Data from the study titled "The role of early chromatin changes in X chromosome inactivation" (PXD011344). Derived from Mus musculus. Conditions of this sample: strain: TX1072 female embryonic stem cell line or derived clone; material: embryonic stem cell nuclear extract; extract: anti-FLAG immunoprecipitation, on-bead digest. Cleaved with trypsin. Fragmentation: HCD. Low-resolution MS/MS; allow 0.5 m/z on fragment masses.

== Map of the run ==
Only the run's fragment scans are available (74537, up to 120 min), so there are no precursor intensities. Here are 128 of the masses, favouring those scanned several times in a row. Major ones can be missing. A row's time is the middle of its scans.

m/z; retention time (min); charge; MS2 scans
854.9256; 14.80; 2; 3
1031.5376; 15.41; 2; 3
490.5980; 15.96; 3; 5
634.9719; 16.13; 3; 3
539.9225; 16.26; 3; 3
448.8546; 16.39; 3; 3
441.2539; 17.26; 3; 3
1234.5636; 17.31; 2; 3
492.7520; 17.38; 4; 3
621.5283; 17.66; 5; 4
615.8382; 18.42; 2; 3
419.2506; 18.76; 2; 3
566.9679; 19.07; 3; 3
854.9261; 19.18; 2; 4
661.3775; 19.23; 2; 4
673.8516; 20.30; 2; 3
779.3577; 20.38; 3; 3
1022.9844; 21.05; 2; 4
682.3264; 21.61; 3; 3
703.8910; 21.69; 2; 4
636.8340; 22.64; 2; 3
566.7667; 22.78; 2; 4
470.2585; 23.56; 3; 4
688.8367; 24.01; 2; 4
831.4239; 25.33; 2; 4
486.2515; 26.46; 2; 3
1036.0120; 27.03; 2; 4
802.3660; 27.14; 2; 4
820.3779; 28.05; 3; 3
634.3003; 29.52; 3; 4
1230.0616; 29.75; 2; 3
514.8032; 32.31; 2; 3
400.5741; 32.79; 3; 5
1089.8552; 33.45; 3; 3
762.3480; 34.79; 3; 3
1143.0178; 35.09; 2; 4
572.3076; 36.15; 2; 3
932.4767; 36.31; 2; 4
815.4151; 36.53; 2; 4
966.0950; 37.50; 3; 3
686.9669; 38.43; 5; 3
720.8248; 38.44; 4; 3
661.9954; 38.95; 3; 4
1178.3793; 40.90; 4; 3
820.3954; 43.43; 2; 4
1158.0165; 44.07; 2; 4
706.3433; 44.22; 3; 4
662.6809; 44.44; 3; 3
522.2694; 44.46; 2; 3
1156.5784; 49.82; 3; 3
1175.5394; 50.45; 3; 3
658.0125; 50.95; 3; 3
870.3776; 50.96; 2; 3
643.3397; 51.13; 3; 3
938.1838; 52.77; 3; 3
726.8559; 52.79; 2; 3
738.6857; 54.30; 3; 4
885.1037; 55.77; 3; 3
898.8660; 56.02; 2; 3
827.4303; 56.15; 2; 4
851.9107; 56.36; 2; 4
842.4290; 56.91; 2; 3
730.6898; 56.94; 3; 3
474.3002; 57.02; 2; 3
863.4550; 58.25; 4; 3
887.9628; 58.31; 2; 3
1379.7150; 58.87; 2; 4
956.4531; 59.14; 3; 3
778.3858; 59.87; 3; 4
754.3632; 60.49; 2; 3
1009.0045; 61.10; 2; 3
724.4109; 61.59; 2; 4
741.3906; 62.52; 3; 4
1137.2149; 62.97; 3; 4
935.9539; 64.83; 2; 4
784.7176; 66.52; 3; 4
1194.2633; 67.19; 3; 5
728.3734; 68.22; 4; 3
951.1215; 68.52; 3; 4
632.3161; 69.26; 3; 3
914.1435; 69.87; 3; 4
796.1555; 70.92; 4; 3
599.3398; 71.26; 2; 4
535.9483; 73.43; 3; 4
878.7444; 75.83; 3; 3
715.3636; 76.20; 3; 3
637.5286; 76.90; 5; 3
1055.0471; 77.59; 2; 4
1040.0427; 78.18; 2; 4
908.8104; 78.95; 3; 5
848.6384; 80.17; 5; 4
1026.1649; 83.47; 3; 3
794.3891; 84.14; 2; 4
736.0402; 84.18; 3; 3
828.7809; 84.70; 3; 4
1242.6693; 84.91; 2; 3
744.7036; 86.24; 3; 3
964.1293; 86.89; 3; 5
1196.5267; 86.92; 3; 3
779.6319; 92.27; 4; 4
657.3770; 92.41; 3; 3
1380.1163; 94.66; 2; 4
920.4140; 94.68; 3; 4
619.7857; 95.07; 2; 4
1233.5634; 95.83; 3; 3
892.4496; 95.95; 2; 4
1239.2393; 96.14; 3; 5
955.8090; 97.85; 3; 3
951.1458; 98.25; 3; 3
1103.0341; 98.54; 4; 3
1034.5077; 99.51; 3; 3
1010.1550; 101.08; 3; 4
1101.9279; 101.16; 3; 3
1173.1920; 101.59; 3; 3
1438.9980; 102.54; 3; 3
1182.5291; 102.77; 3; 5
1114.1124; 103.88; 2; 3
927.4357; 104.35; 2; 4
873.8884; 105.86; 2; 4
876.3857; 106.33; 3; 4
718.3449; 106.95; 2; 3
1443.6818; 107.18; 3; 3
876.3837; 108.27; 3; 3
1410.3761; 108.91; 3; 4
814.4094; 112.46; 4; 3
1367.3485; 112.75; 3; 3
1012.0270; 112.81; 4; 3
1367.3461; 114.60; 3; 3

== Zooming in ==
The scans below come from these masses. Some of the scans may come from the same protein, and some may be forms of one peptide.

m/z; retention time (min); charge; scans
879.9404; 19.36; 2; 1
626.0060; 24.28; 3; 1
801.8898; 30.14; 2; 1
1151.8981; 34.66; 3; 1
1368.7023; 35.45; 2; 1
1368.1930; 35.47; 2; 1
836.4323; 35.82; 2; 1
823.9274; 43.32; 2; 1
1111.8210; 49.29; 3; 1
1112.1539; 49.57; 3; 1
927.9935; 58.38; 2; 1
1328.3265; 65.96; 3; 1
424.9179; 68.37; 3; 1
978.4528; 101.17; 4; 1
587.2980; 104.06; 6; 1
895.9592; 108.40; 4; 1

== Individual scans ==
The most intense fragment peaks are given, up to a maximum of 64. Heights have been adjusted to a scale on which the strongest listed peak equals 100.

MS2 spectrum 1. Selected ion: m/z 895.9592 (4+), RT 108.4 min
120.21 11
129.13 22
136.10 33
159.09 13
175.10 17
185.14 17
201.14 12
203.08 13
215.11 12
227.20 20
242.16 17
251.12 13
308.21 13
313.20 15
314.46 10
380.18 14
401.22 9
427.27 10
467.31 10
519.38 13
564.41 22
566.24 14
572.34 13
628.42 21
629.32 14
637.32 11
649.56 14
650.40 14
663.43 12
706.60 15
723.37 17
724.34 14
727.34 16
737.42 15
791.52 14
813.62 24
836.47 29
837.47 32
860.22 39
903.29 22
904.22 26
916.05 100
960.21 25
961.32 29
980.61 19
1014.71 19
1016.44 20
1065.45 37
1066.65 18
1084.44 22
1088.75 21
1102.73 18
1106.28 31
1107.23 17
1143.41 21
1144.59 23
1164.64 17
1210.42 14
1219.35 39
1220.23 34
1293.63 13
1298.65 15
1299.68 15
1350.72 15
First choice: TTYLEDLPPLPEYELSPSKLGDEVDDVYLIR via the M+1 peak (probable)
Source protein: G-rich sequence factor 1 (Grsf1, Q8C5Q4)
Explained peaks:
175.10,y1
401.22,y3
201.14,y3^2
564.41,y4
663.43,y5
1293.63,y11
860.22,y15^2
960.21,y17^2
1106.28,y19^2
1219.35,y21^2
203.08,b2
723.37,b6
836.47,b7
1144.59,b20^2
185.14,b2-H2O
1014.71,b18-H2O^2
136.10,immonium Y

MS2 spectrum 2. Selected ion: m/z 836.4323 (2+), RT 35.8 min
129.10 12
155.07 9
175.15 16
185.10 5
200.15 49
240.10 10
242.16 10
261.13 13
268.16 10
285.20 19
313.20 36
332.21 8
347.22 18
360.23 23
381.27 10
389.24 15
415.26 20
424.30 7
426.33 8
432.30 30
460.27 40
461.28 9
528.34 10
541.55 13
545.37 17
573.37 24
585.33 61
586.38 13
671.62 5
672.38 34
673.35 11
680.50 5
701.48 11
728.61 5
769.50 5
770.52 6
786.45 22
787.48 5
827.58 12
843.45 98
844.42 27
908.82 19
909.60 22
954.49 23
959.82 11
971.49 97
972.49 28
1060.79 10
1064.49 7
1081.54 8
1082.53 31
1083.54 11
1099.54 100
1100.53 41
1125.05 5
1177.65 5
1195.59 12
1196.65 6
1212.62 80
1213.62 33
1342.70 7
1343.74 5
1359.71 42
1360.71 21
First choice: GAALFLQQGNSPQGQR (confident)
Source protein: Protein phosphatase Slingshot homolog 1 (Ssh1, Q76I79)
Explained peaks:
175.15,y1
360.23,y3
585.33,y5
672.38,y6
786.45,y7
843.45,y8
971.49,y9
1099.54,y10
1212.62,y11
1359.71,y12
680.50,y12^2
129.10,b2
200.15,b3
313.20,b4
460.27,b5
573.37,b6
701.48,b7
769.50,y7-NH3
954.49,y9-NH3
1081.54,y10-H2O
1082.53,y10-NH3
1195.59,y11-NH3
1342.70,y12-NH3
432.30,a5
545.37,a6
285.20,a4 or y2-H2O
827.58,precursor-H2O^2
461.28,b5 M+1
586.38,y5 M+1
673.35,y6 M+1
787.48,y7 M+1
844.42,y8 M+1
972.49,y9 M+1
1083.54,y10-NH3 M+1
1100.53,y10 M+1
1196.65,y11-NH3 M+1
1213.62,y11 M+1
1343.74,y12-NH3 M+1
1360.71,y12 M+1

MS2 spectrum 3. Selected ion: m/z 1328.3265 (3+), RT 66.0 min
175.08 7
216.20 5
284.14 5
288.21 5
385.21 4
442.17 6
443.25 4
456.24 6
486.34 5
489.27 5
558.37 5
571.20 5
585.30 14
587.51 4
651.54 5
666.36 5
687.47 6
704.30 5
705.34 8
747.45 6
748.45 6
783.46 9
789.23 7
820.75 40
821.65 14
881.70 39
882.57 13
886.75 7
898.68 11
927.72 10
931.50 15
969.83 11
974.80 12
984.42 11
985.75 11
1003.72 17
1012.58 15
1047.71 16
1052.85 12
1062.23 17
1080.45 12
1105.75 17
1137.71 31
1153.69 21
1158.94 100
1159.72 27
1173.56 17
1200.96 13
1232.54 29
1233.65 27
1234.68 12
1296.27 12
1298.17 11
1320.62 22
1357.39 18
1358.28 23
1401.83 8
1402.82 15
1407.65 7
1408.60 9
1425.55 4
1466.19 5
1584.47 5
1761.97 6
First choice: NRGTGFNQNN[Deamidated]GTGSENFGLGVVPVSASPSSVEVHPVLEK (unlikely); or NRGTGFNQNNGTGSENFGLGVVPVSASPSSVEVHPVLEK via the M+1 peak (unlikely); or NRGTGFN[Deamidated]QNNGTGSENFGLGVVPVSASPSSVEVHPVLEK (unlikely); or NRGTGFNQ[Deamidated]NNGTGSENFGLGVVPVSASPSSVEVHPVLEK (unlikely)
Source protein: YTH domain-containing family protein 3 (Ythdf3, Q8BYK6), if the peptide is right
Explained peaks, assuming the first:
585.30,y5
1320.62,y12
1407.65,y13
783.46,y15^2
1761.97,y17
881.70,y17^2
931.50,y18^2
486.34,b5
747.45,b7
898.68,b17^2
927.72,b18^2
984.42,b19^2
1012.58,b20^2
1062.23,b21^2
705.34,y6-NH3
1402.82,y28-H2O^2
974.80,b19-H2O^2
1052.85,b21-H2O^2
1158.94,y23-H2O^2 or y23-NH3^2
1200.96,b24-H2O^2 or b24-NH3^2

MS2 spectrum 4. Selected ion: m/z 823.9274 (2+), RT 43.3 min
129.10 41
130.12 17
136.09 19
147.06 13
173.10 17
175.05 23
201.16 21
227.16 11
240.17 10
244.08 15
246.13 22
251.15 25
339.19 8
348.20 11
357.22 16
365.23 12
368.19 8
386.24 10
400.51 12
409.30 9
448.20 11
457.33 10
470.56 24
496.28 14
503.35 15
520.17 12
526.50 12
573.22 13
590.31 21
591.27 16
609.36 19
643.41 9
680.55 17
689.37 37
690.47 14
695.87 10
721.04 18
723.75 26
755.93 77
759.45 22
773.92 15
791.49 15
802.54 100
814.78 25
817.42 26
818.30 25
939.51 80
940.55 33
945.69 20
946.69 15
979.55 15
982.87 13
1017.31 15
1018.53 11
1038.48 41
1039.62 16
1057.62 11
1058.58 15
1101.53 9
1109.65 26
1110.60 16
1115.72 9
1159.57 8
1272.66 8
First choice: SLSSYAVHIVSAGEAR (confident)
Source protein: Inactive serine/threonine-protein kinase TEX14 (Tex14, Q7M6U3)
Explained peaks:
175.05,y1
246.13,y2
503.35,y5
590.31,y6
689.37,y7
802.54,y8
939.51,y9
1038.48,y10
1109.65,y11
680.55,y13^2
201.16,b2
609.36,b6
1057.62,b10
173.10,a2
817.42,a8
357.22,b4-H2O or y3-H2O
1272.66,y12 or b13
136.09,immonium Y
690.47,y7 M+1
940.55,y9 M+1
1110.60,y11 M+1

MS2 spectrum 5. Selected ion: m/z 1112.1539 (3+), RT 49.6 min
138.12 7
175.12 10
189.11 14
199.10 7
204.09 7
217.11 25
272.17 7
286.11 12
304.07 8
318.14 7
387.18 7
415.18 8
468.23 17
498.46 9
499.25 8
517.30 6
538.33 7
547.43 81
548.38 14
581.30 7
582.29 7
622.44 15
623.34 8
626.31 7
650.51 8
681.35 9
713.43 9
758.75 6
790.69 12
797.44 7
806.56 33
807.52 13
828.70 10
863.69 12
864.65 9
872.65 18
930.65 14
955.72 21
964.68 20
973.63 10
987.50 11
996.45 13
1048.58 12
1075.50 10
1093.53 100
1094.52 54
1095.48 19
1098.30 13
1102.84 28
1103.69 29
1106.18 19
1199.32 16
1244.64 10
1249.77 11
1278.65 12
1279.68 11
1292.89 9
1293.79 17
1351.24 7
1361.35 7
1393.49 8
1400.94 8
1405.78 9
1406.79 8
First choice: SESETTNSTAMTAISDSNLDGQPPCDVNPHSK via the M+1 peak (likely); or SESETTNSTAMTAISDSN[Deamidated]LDGQPPCDVNPHSK (unlikely); or SESETTN[Deamidated]STAMTAISDSNLDGQPPCDVNPHSK (unlikely)
Source protein: LIM domain only 7 (Lmo7, A0AAQ4VMV9)
Explained peaks, assuming the first:
468.23,y4
582.29,y5
681.35,y6
996.45,y9
1093.53,y10
547.43,y10^2
1278.65,y12
1393.49,y13
955.72,y18^2
1098.30,y21^2
1199.32,y23^2
1249.77,y24^2
1400.94,y27^2
217.11,b2
304.07,b3
318.14,b6^2
1075.50,y10-H2O
199.10,b2-H2O
286.11,b3-H2O
415.18,b4-H2O
189.11,a2
1106.18,precursor-H2O^3
1094.52,y10 M+1
1279.68,y12 M+1

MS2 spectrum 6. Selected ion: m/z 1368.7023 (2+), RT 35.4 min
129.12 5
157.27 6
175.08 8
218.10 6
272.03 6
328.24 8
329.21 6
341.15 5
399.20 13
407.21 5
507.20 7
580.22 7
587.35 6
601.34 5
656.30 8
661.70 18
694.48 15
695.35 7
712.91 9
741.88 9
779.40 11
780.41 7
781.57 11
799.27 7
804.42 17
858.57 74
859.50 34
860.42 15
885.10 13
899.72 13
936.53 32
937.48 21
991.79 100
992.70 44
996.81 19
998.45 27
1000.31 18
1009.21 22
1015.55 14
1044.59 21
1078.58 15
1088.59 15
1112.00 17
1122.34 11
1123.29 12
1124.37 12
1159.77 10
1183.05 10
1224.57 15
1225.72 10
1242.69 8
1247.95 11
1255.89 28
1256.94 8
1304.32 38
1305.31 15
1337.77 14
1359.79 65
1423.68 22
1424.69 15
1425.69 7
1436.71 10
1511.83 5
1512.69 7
First choice: KPDVSGSGAGAAPEPPASLLEPSRETSK via the M+1 peak (probable)
Source protein: Protein phosphatase Slingshot homolog 1 (Ssh1, Q76I79)
Explained peaks:
804.42,y7
1159.77,y10
1511.83,y14
1255.89,y26^2
1304.32,y27^2
341.15,b3
799.27,b9
998.45,b12
1224.57,b14
129.12,y1-H2O
781.57,b9-H2O
1078.58,b13-NH3
1225.72,b14 M+1

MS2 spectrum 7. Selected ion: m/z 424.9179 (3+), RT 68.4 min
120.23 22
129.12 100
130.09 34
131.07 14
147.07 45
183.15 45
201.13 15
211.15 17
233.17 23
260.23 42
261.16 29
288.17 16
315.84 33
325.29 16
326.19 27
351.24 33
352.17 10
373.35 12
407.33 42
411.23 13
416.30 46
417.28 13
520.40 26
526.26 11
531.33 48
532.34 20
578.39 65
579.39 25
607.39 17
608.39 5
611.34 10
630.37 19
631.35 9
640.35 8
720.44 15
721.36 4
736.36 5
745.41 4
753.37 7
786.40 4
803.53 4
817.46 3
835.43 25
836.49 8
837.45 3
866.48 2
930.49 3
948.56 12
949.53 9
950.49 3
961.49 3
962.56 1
First choice: unidentified

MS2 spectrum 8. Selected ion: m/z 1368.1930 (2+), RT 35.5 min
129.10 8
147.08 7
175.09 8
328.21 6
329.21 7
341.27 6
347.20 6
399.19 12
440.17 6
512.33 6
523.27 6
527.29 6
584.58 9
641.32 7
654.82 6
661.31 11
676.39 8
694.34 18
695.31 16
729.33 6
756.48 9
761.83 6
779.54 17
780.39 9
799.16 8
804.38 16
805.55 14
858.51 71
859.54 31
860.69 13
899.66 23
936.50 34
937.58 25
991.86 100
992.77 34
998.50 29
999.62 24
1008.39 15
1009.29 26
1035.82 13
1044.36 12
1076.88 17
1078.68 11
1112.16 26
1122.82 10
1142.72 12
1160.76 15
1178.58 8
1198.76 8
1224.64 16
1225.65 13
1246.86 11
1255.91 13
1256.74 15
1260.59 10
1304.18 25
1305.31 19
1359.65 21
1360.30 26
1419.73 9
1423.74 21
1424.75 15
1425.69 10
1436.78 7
First choice: KPDVSGSGAGAAPEPPASLLEPSRETSK (probable)
Source protein: Protein phosphatase Slingshot homolog 1 (Ssh1, Q76I79)
Explained peaks:
147.08,y1
804.38,y7
756.48,y14^2
1076.88,y22^2
1255.91,y26^2
1304.18,y27^2
341.27,b3
440.17,b4
527.29,b5
799.16,b9
998.50,b12
1224.64,b14
661.31,b15^2
129.10,y1-H2O
1078.68,b13-NH3
1246.86,y11 or y26-H2O^2
1225.65,b14 M+1

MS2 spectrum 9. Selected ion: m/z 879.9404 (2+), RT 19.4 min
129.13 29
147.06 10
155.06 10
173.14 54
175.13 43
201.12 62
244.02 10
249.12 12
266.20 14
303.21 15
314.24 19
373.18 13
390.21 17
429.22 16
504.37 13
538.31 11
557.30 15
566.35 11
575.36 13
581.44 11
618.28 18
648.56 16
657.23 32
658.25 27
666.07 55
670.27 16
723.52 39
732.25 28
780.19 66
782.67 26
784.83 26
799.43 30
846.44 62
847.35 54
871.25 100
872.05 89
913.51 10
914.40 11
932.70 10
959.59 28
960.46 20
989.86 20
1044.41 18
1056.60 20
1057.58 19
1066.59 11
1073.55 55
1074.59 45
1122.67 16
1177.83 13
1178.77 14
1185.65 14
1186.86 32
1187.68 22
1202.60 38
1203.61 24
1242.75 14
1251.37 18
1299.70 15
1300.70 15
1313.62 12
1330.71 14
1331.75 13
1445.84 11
First choice: SLLDQENLNNNNSKR (confident)
Source protein: Protein phosphatase Slingshot homolog 1 (Ssh1, Q76I79)
Explained peaks:
175.13,y1
303.21,y2
390.21,y3
504.37,y4
618.28,y5
732.25,y6
846.44,y7
959.59,y8
1073.55,y9
1202.60,y10
1330.71,y11
666.07,y11^2
1445.84,y12
723.52,y12^2
780.19,y13^2
201.12,b2
314.24,b3
429.22,b4
557.30,b5
913.51,b8
373.18,y3-NH3
1313.62,y11-NH3
173.14,a2
871.25,precursor-H2O^2
960.46,y8 M+1
1074.59,y9 M+1
1203.61,y10 M+1
1331.75,y11 M+1

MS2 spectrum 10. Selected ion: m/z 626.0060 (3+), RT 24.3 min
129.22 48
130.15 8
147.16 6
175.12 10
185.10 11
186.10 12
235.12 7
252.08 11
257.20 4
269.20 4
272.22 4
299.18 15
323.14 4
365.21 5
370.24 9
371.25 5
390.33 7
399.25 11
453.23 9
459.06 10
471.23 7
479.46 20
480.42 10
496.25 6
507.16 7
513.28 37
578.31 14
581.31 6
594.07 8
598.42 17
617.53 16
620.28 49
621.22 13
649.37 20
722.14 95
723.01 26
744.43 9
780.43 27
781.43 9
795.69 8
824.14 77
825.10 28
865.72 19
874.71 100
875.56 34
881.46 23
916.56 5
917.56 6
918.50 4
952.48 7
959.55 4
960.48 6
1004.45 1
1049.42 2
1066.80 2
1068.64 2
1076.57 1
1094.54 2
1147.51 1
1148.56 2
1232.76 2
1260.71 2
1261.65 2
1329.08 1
First choice: KTLLGSSDNVATVSNIEK (probable)
Source protein: Soluble lamin-associated protein of 75 kDa (Fam169a, Q5XG69)
Explained peaks:
147.16,y1
252.08,y4^2
960.48,y9
824.14,y16^2
874.71,y17^2
513.28,b5
257.20,b5^2
916.56,b9
459.06,b9^2
594.07,b12^2
744.43,b15^2
129.22,y1-H2O
496.25,b5-NH3
865.72,b17^2 or y17-H2O^2
620.28,precursor-H2O^3

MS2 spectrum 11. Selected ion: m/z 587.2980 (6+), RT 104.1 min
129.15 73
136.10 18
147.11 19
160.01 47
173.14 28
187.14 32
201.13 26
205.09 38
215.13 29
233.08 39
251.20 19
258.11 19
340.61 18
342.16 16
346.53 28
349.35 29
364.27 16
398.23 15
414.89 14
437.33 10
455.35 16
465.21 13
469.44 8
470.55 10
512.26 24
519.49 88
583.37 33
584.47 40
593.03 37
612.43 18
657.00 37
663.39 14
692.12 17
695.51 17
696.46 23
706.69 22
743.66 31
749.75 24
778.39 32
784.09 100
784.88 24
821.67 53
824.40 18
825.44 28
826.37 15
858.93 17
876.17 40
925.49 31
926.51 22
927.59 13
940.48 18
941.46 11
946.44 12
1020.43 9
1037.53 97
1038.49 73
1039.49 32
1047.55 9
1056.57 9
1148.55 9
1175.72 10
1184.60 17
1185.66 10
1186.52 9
First choice: MTLLHFLAELCENDHPEVLKFPDELAHVEK via the M+1 peak (probable); or MTLLHFLAELCEN[Deamidated]DHPEVLKFPDELAHVEK (unlikely)
Source protein: Protein diaphanous homolog 1 (Diaph1, O08808)
Explained peaks, assuming the first:
147.11,y1
512.26,y4
583.37,y5
696.46,y6
825.44,y7
940.48,y8
1037.53,y9
519.49,y9^2
1184.60,y10
593.03,y10^2
657.00,y11^2
876.17,y15^2
706.69,y18^3
784.09,y20^3
821.67,y21^3
233.08,b2
1056.57,b9
129.15,y1-H2O
215.13,b2-H2O
205.09,a2
826.37,y7 M+1
941.46,y8 M+1
1038.49,y9 M+1
1185.66,y10 M+1

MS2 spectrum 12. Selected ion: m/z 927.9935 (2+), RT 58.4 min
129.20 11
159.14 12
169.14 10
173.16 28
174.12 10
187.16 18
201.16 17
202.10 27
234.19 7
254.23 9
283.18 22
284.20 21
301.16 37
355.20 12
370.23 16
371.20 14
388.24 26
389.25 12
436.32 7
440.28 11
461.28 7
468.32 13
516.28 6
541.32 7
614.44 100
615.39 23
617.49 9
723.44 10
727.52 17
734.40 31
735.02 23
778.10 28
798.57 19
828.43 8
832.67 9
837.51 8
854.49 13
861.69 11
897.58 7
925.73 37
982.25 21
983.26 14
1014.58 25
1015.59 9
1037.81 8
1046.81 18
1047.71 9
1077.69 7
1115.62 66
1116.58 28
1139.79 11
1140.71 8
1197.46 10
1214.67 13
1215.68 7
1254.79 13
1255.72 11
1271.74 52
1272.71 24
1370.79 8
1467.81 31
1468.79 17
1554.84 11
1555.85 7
First choice: NSVSPVGVTSEALPQELK (confident)
Source protein: LIM domain only 7 (Lmo7, A0AAQ4VMV9)
Explained peaks:
389.25,y3
614.44,y5
727.52,y6
798.57,y7
1014.58,y9
1115.62,y10
1214.67,y11
1271.74,y12
1370.79,y13
1467.81,y14
734.40,y14^2
1554.84,y15
778.10,y15^2
202.10,b2
301.16,b3
388.24,b4
129.20,y1-H2O
1254.79,y12-NH3
283.18,b3-H2O
370.23,b4-H2O
468.32,b5-NH3
723.44,b8-NH3
615.39,y5 M+1
1015.59,y9 M+1
1116.58,y10 M+1
1215.68,y11 M+1
1255.72,y12-NH3 M+1
1272.71,y12 M+1
1468.79,y14 M+1
1555.85,y15 M+1

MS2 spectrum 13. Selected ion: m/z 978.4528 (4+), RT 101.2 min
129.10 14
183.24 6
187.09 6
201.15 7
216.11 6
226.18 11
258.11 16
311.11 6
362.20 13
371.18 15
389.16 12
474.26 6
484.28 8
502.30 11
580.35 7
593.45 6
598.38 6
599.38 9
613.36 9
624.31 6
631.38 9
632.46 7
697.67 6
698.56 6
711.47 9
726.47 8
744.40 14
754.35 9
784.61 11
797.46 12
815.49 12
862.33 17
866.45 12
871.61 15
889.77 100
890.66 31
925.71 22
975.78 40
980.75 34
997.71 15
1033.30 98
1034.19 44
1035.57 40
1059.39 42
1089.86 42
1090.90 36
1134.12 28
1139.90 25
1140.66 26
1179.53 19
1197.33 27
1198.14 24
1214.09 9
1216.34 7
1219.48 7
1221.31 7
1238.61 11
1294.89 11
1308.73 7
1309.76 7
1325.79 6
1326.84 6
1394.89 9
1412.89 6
First choice: unassigned

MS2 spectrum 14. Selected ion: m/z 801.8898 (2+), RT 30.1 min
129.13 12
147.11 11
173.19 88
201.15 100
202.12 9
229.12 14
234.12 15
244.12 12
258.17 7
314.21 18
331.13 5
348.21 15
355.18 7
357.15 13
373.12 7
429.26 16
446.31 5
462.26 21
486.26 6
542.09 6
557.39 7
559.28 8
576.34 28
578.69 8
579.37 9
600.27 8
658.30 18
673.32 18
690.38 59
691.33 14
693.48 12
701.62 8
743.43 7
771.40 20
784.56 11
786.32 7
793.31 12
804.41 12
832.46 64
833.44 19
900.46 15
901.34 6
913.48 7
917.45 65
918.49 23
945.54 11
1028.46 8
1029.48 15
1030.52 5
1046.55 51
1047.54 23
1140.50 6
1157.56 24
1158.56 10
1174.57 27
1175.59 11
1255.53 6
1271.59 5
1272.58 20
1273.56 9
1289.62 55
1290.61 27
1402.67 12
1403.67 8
Relative to scan 9, this peptide measures about 156.10 Da lighter. The peaks in common include scan 9's b2, b3, b4, b5 and b8. Moved by the same mass: that scan's y2 to 147.11 (y1 here), y3 to 234.12 (y2 here), y4 to 348.21 (y3 here), y5 to 462.26 (y4 here), y6 to 576.34 (y5 here).
First choice: SLLDQENLNNNNSK (confident)
Source protein: Protein phosphatase Slingshot homolog 1 (Ssh1, Q76I79)
Explained peaks:
147.11,y1
234.12,y2
348.21,y3
462.26,y4
576.34,y5
690.38,y6
917.45,y8
1046.55,y9
1174.57,y10
1289.62,y11
1402.67,y12
201.15,b2
314.21,b3
429.26,b4
557.39,b5
913.48,b8
1255.53,b11
129.13,y1-H2O
331.13,y3-NH3
559.28,y5-NH3
673.32,y6-NH3
786.32,y7-NH3
900.46,y8-NH3
1028.46,y9-H2O
1029.48,y9-NH3
1157.56,y10-NH3
1271.59,y11-H2O
1272.58,y11-NH3
173.19,a2
658.30,a6
691.33,y6 M+1
901.34,y8-NH3 M+1
918.49,y8 M+1
1030.52,y9-NH3 M+1
1047.54,y9 M+1
1158.56,y10-NH3 M+1
1175.59,y10 M+1
1273.56,y11-NH3 M+1
1290.61,y11 M+1
1403.67,y12 M+1

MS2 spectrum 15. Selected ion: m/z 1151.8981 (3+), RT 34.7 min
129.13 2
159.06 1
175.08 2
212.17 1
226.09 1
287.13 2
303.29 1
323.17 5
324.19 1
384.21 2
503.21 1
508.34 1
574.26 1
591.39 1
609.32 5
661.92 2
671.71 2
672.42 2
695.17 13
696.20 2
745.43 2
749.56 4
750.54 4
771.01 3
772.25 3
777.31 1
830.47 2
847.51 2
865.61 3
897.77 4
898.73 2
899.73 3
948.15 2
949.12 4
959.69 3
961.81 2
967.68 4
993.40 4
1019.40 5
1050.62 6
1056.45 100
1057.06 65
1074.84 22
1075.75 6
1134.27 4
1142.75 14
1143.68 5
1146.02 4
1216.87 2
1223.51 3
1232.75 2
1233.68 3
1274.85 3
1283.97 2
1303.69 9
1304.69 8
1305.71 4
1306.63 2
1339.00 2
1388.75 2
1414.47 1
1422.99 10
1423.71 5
First choice: TGQPPQPAQSGQQPPRPPASPDEPSVAASSVGSSR via the M+1 peak (likely); or TGQPPQPAQ[Deamidated]SGQQPPRPPASPDEPSVAASSVGSSR (unlikely)
Source protein: Microtubule cross-linking factor 2 (Mtcl2, E1U8D0)
Explained peaks, assuming the first:
1233.68,y13
899.73,y19^2
1074.84,y22^2
1274.85,y26^2
1422.99,y29^2
1056.45,y32^3
287.13,b3
384.21,b4
609.32,b6
749.56,a8

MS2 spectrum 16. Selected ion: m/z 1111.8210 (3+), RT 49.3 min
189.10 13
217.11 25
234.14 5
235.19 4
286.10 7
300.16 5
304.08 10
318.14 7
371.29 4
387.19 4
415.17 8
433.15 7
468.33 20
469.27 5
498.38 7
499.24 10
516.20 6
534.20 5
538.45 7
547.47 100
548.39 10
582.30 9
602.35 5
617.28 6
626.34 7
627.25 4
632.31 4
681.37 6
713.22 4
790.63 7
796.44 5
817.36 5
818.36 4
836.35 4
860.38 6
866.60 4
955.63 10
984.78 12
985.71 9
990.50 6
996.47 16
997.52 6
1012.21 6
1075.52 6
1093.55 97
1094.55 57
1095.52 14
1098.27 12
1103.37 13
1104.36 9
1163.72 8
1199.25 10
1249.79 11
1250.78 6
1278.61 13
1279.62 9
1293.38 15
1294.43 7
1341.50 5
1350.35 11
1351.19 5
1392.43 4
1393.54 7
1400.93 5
First choice: SESETTNSTAMTAISDSNLDGQPPCDVNPHSK (confident)
Source protein: LIM domain only 7 (Lmo7, A0AAQ4VMV9)
Explained peaks:
234.14,y2
371.29,y3
468.33,y4
582.30,y5
681.37,y6
796.44,y7
996.47,y9
1093.55,y10
547.47,y10^2
1278.61,y12
1393.54,y13
955.63,y18^2
1012.21,y19^2
1098.27,y21^2
1163.72,y22^2
1199.25,y23^2
1249.79,y24^2
1293.38,y25^2
1350.35,y26^2
1400.93,y27^2
217.11,b2
304.08,b3
433.15,b4
534.20,b5
836.35,b8
1075.52,y10-H2O
286.10,b3-H2O
415.17,b4-H2O
516.20,b5-H2O
617.28,b6-H2O
990.50,b10-H2O
189.10,a2
469.27,y4 M+1
997.52,y9 M+1
1094.55,y10 M+1
1279.62,y12 M+1

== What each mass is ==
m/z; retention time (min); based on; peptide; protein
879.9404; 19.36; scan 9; SLLDQENLNNNNSKR; Ssh1
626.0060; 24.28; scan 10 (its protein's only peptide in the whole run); KTLLGSSDNVATVSNIEK; Fam169a (rests on one peptide)
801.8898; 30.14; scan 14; SLLDQENLNNNNSK; Ssh1
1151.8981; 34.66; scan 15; TGQPPQPAQSGQQPPRPPASPDEPSVAASSVGSSR via the M+1 peak (uncertain); Mtcl2
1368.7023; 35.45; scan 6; KPDVSGSGAGAAPEPPASLLEPSRETSK via the M+1 peak; Ssh1
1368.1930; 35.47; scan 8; KPDVSGSGAGAAPEPPASLLEPSRETSK; Ssh1
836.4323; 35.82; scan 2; GAALFLQQGNSPQGQR; Ssh1
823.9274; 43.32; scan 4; SLSSYAVHIVSAGEAR; Tex14
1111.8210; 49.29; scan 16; SESETTNSTAMTAISDSNLDGQPPCDVNPHSK; Lmo7
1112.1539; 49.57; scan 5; SESETTNSTAMTAISDSNLDGQPPCDVNPHSK via the M+1 peak (modification uncertain); Lmo7
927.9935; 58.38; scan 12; NSVSPVGVTSEALPQELK; Lmo7
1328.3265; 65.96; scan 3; NRGTGFNQNN[Deamidated]GTGSENFGLGVVPVSASPSSVEVHPVLEK (only a guess); Ythdf3, if the peptide is right
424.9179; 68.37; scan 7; no label; -
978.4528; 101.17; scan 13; no label; -
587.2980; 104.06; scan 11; MTLLHFLAELCENDHPEVLKFPDELAHVEK via the M+1 peak; Diaph1
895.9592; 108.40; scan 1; TTYLEDLPPLPEYELSPSKLGDEVDDVYLIR via the M+1 peak; Grsf1

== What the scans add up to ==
- Scans 2, 6, 8, 9 and 14: 4 peptides of Protein phosphatase Slingshot homolog 1 (Ssh1, Q76I79). These scans cover residues 47-62, 613-627 and 725-752 of its 1042 residues.
- Scans 5, 12 and 16: 2 peptides of LIM domain only 7 (Lmo7, A0AAQ4VMV9). These scans cover residues 1282-1331 of its 1347 residues.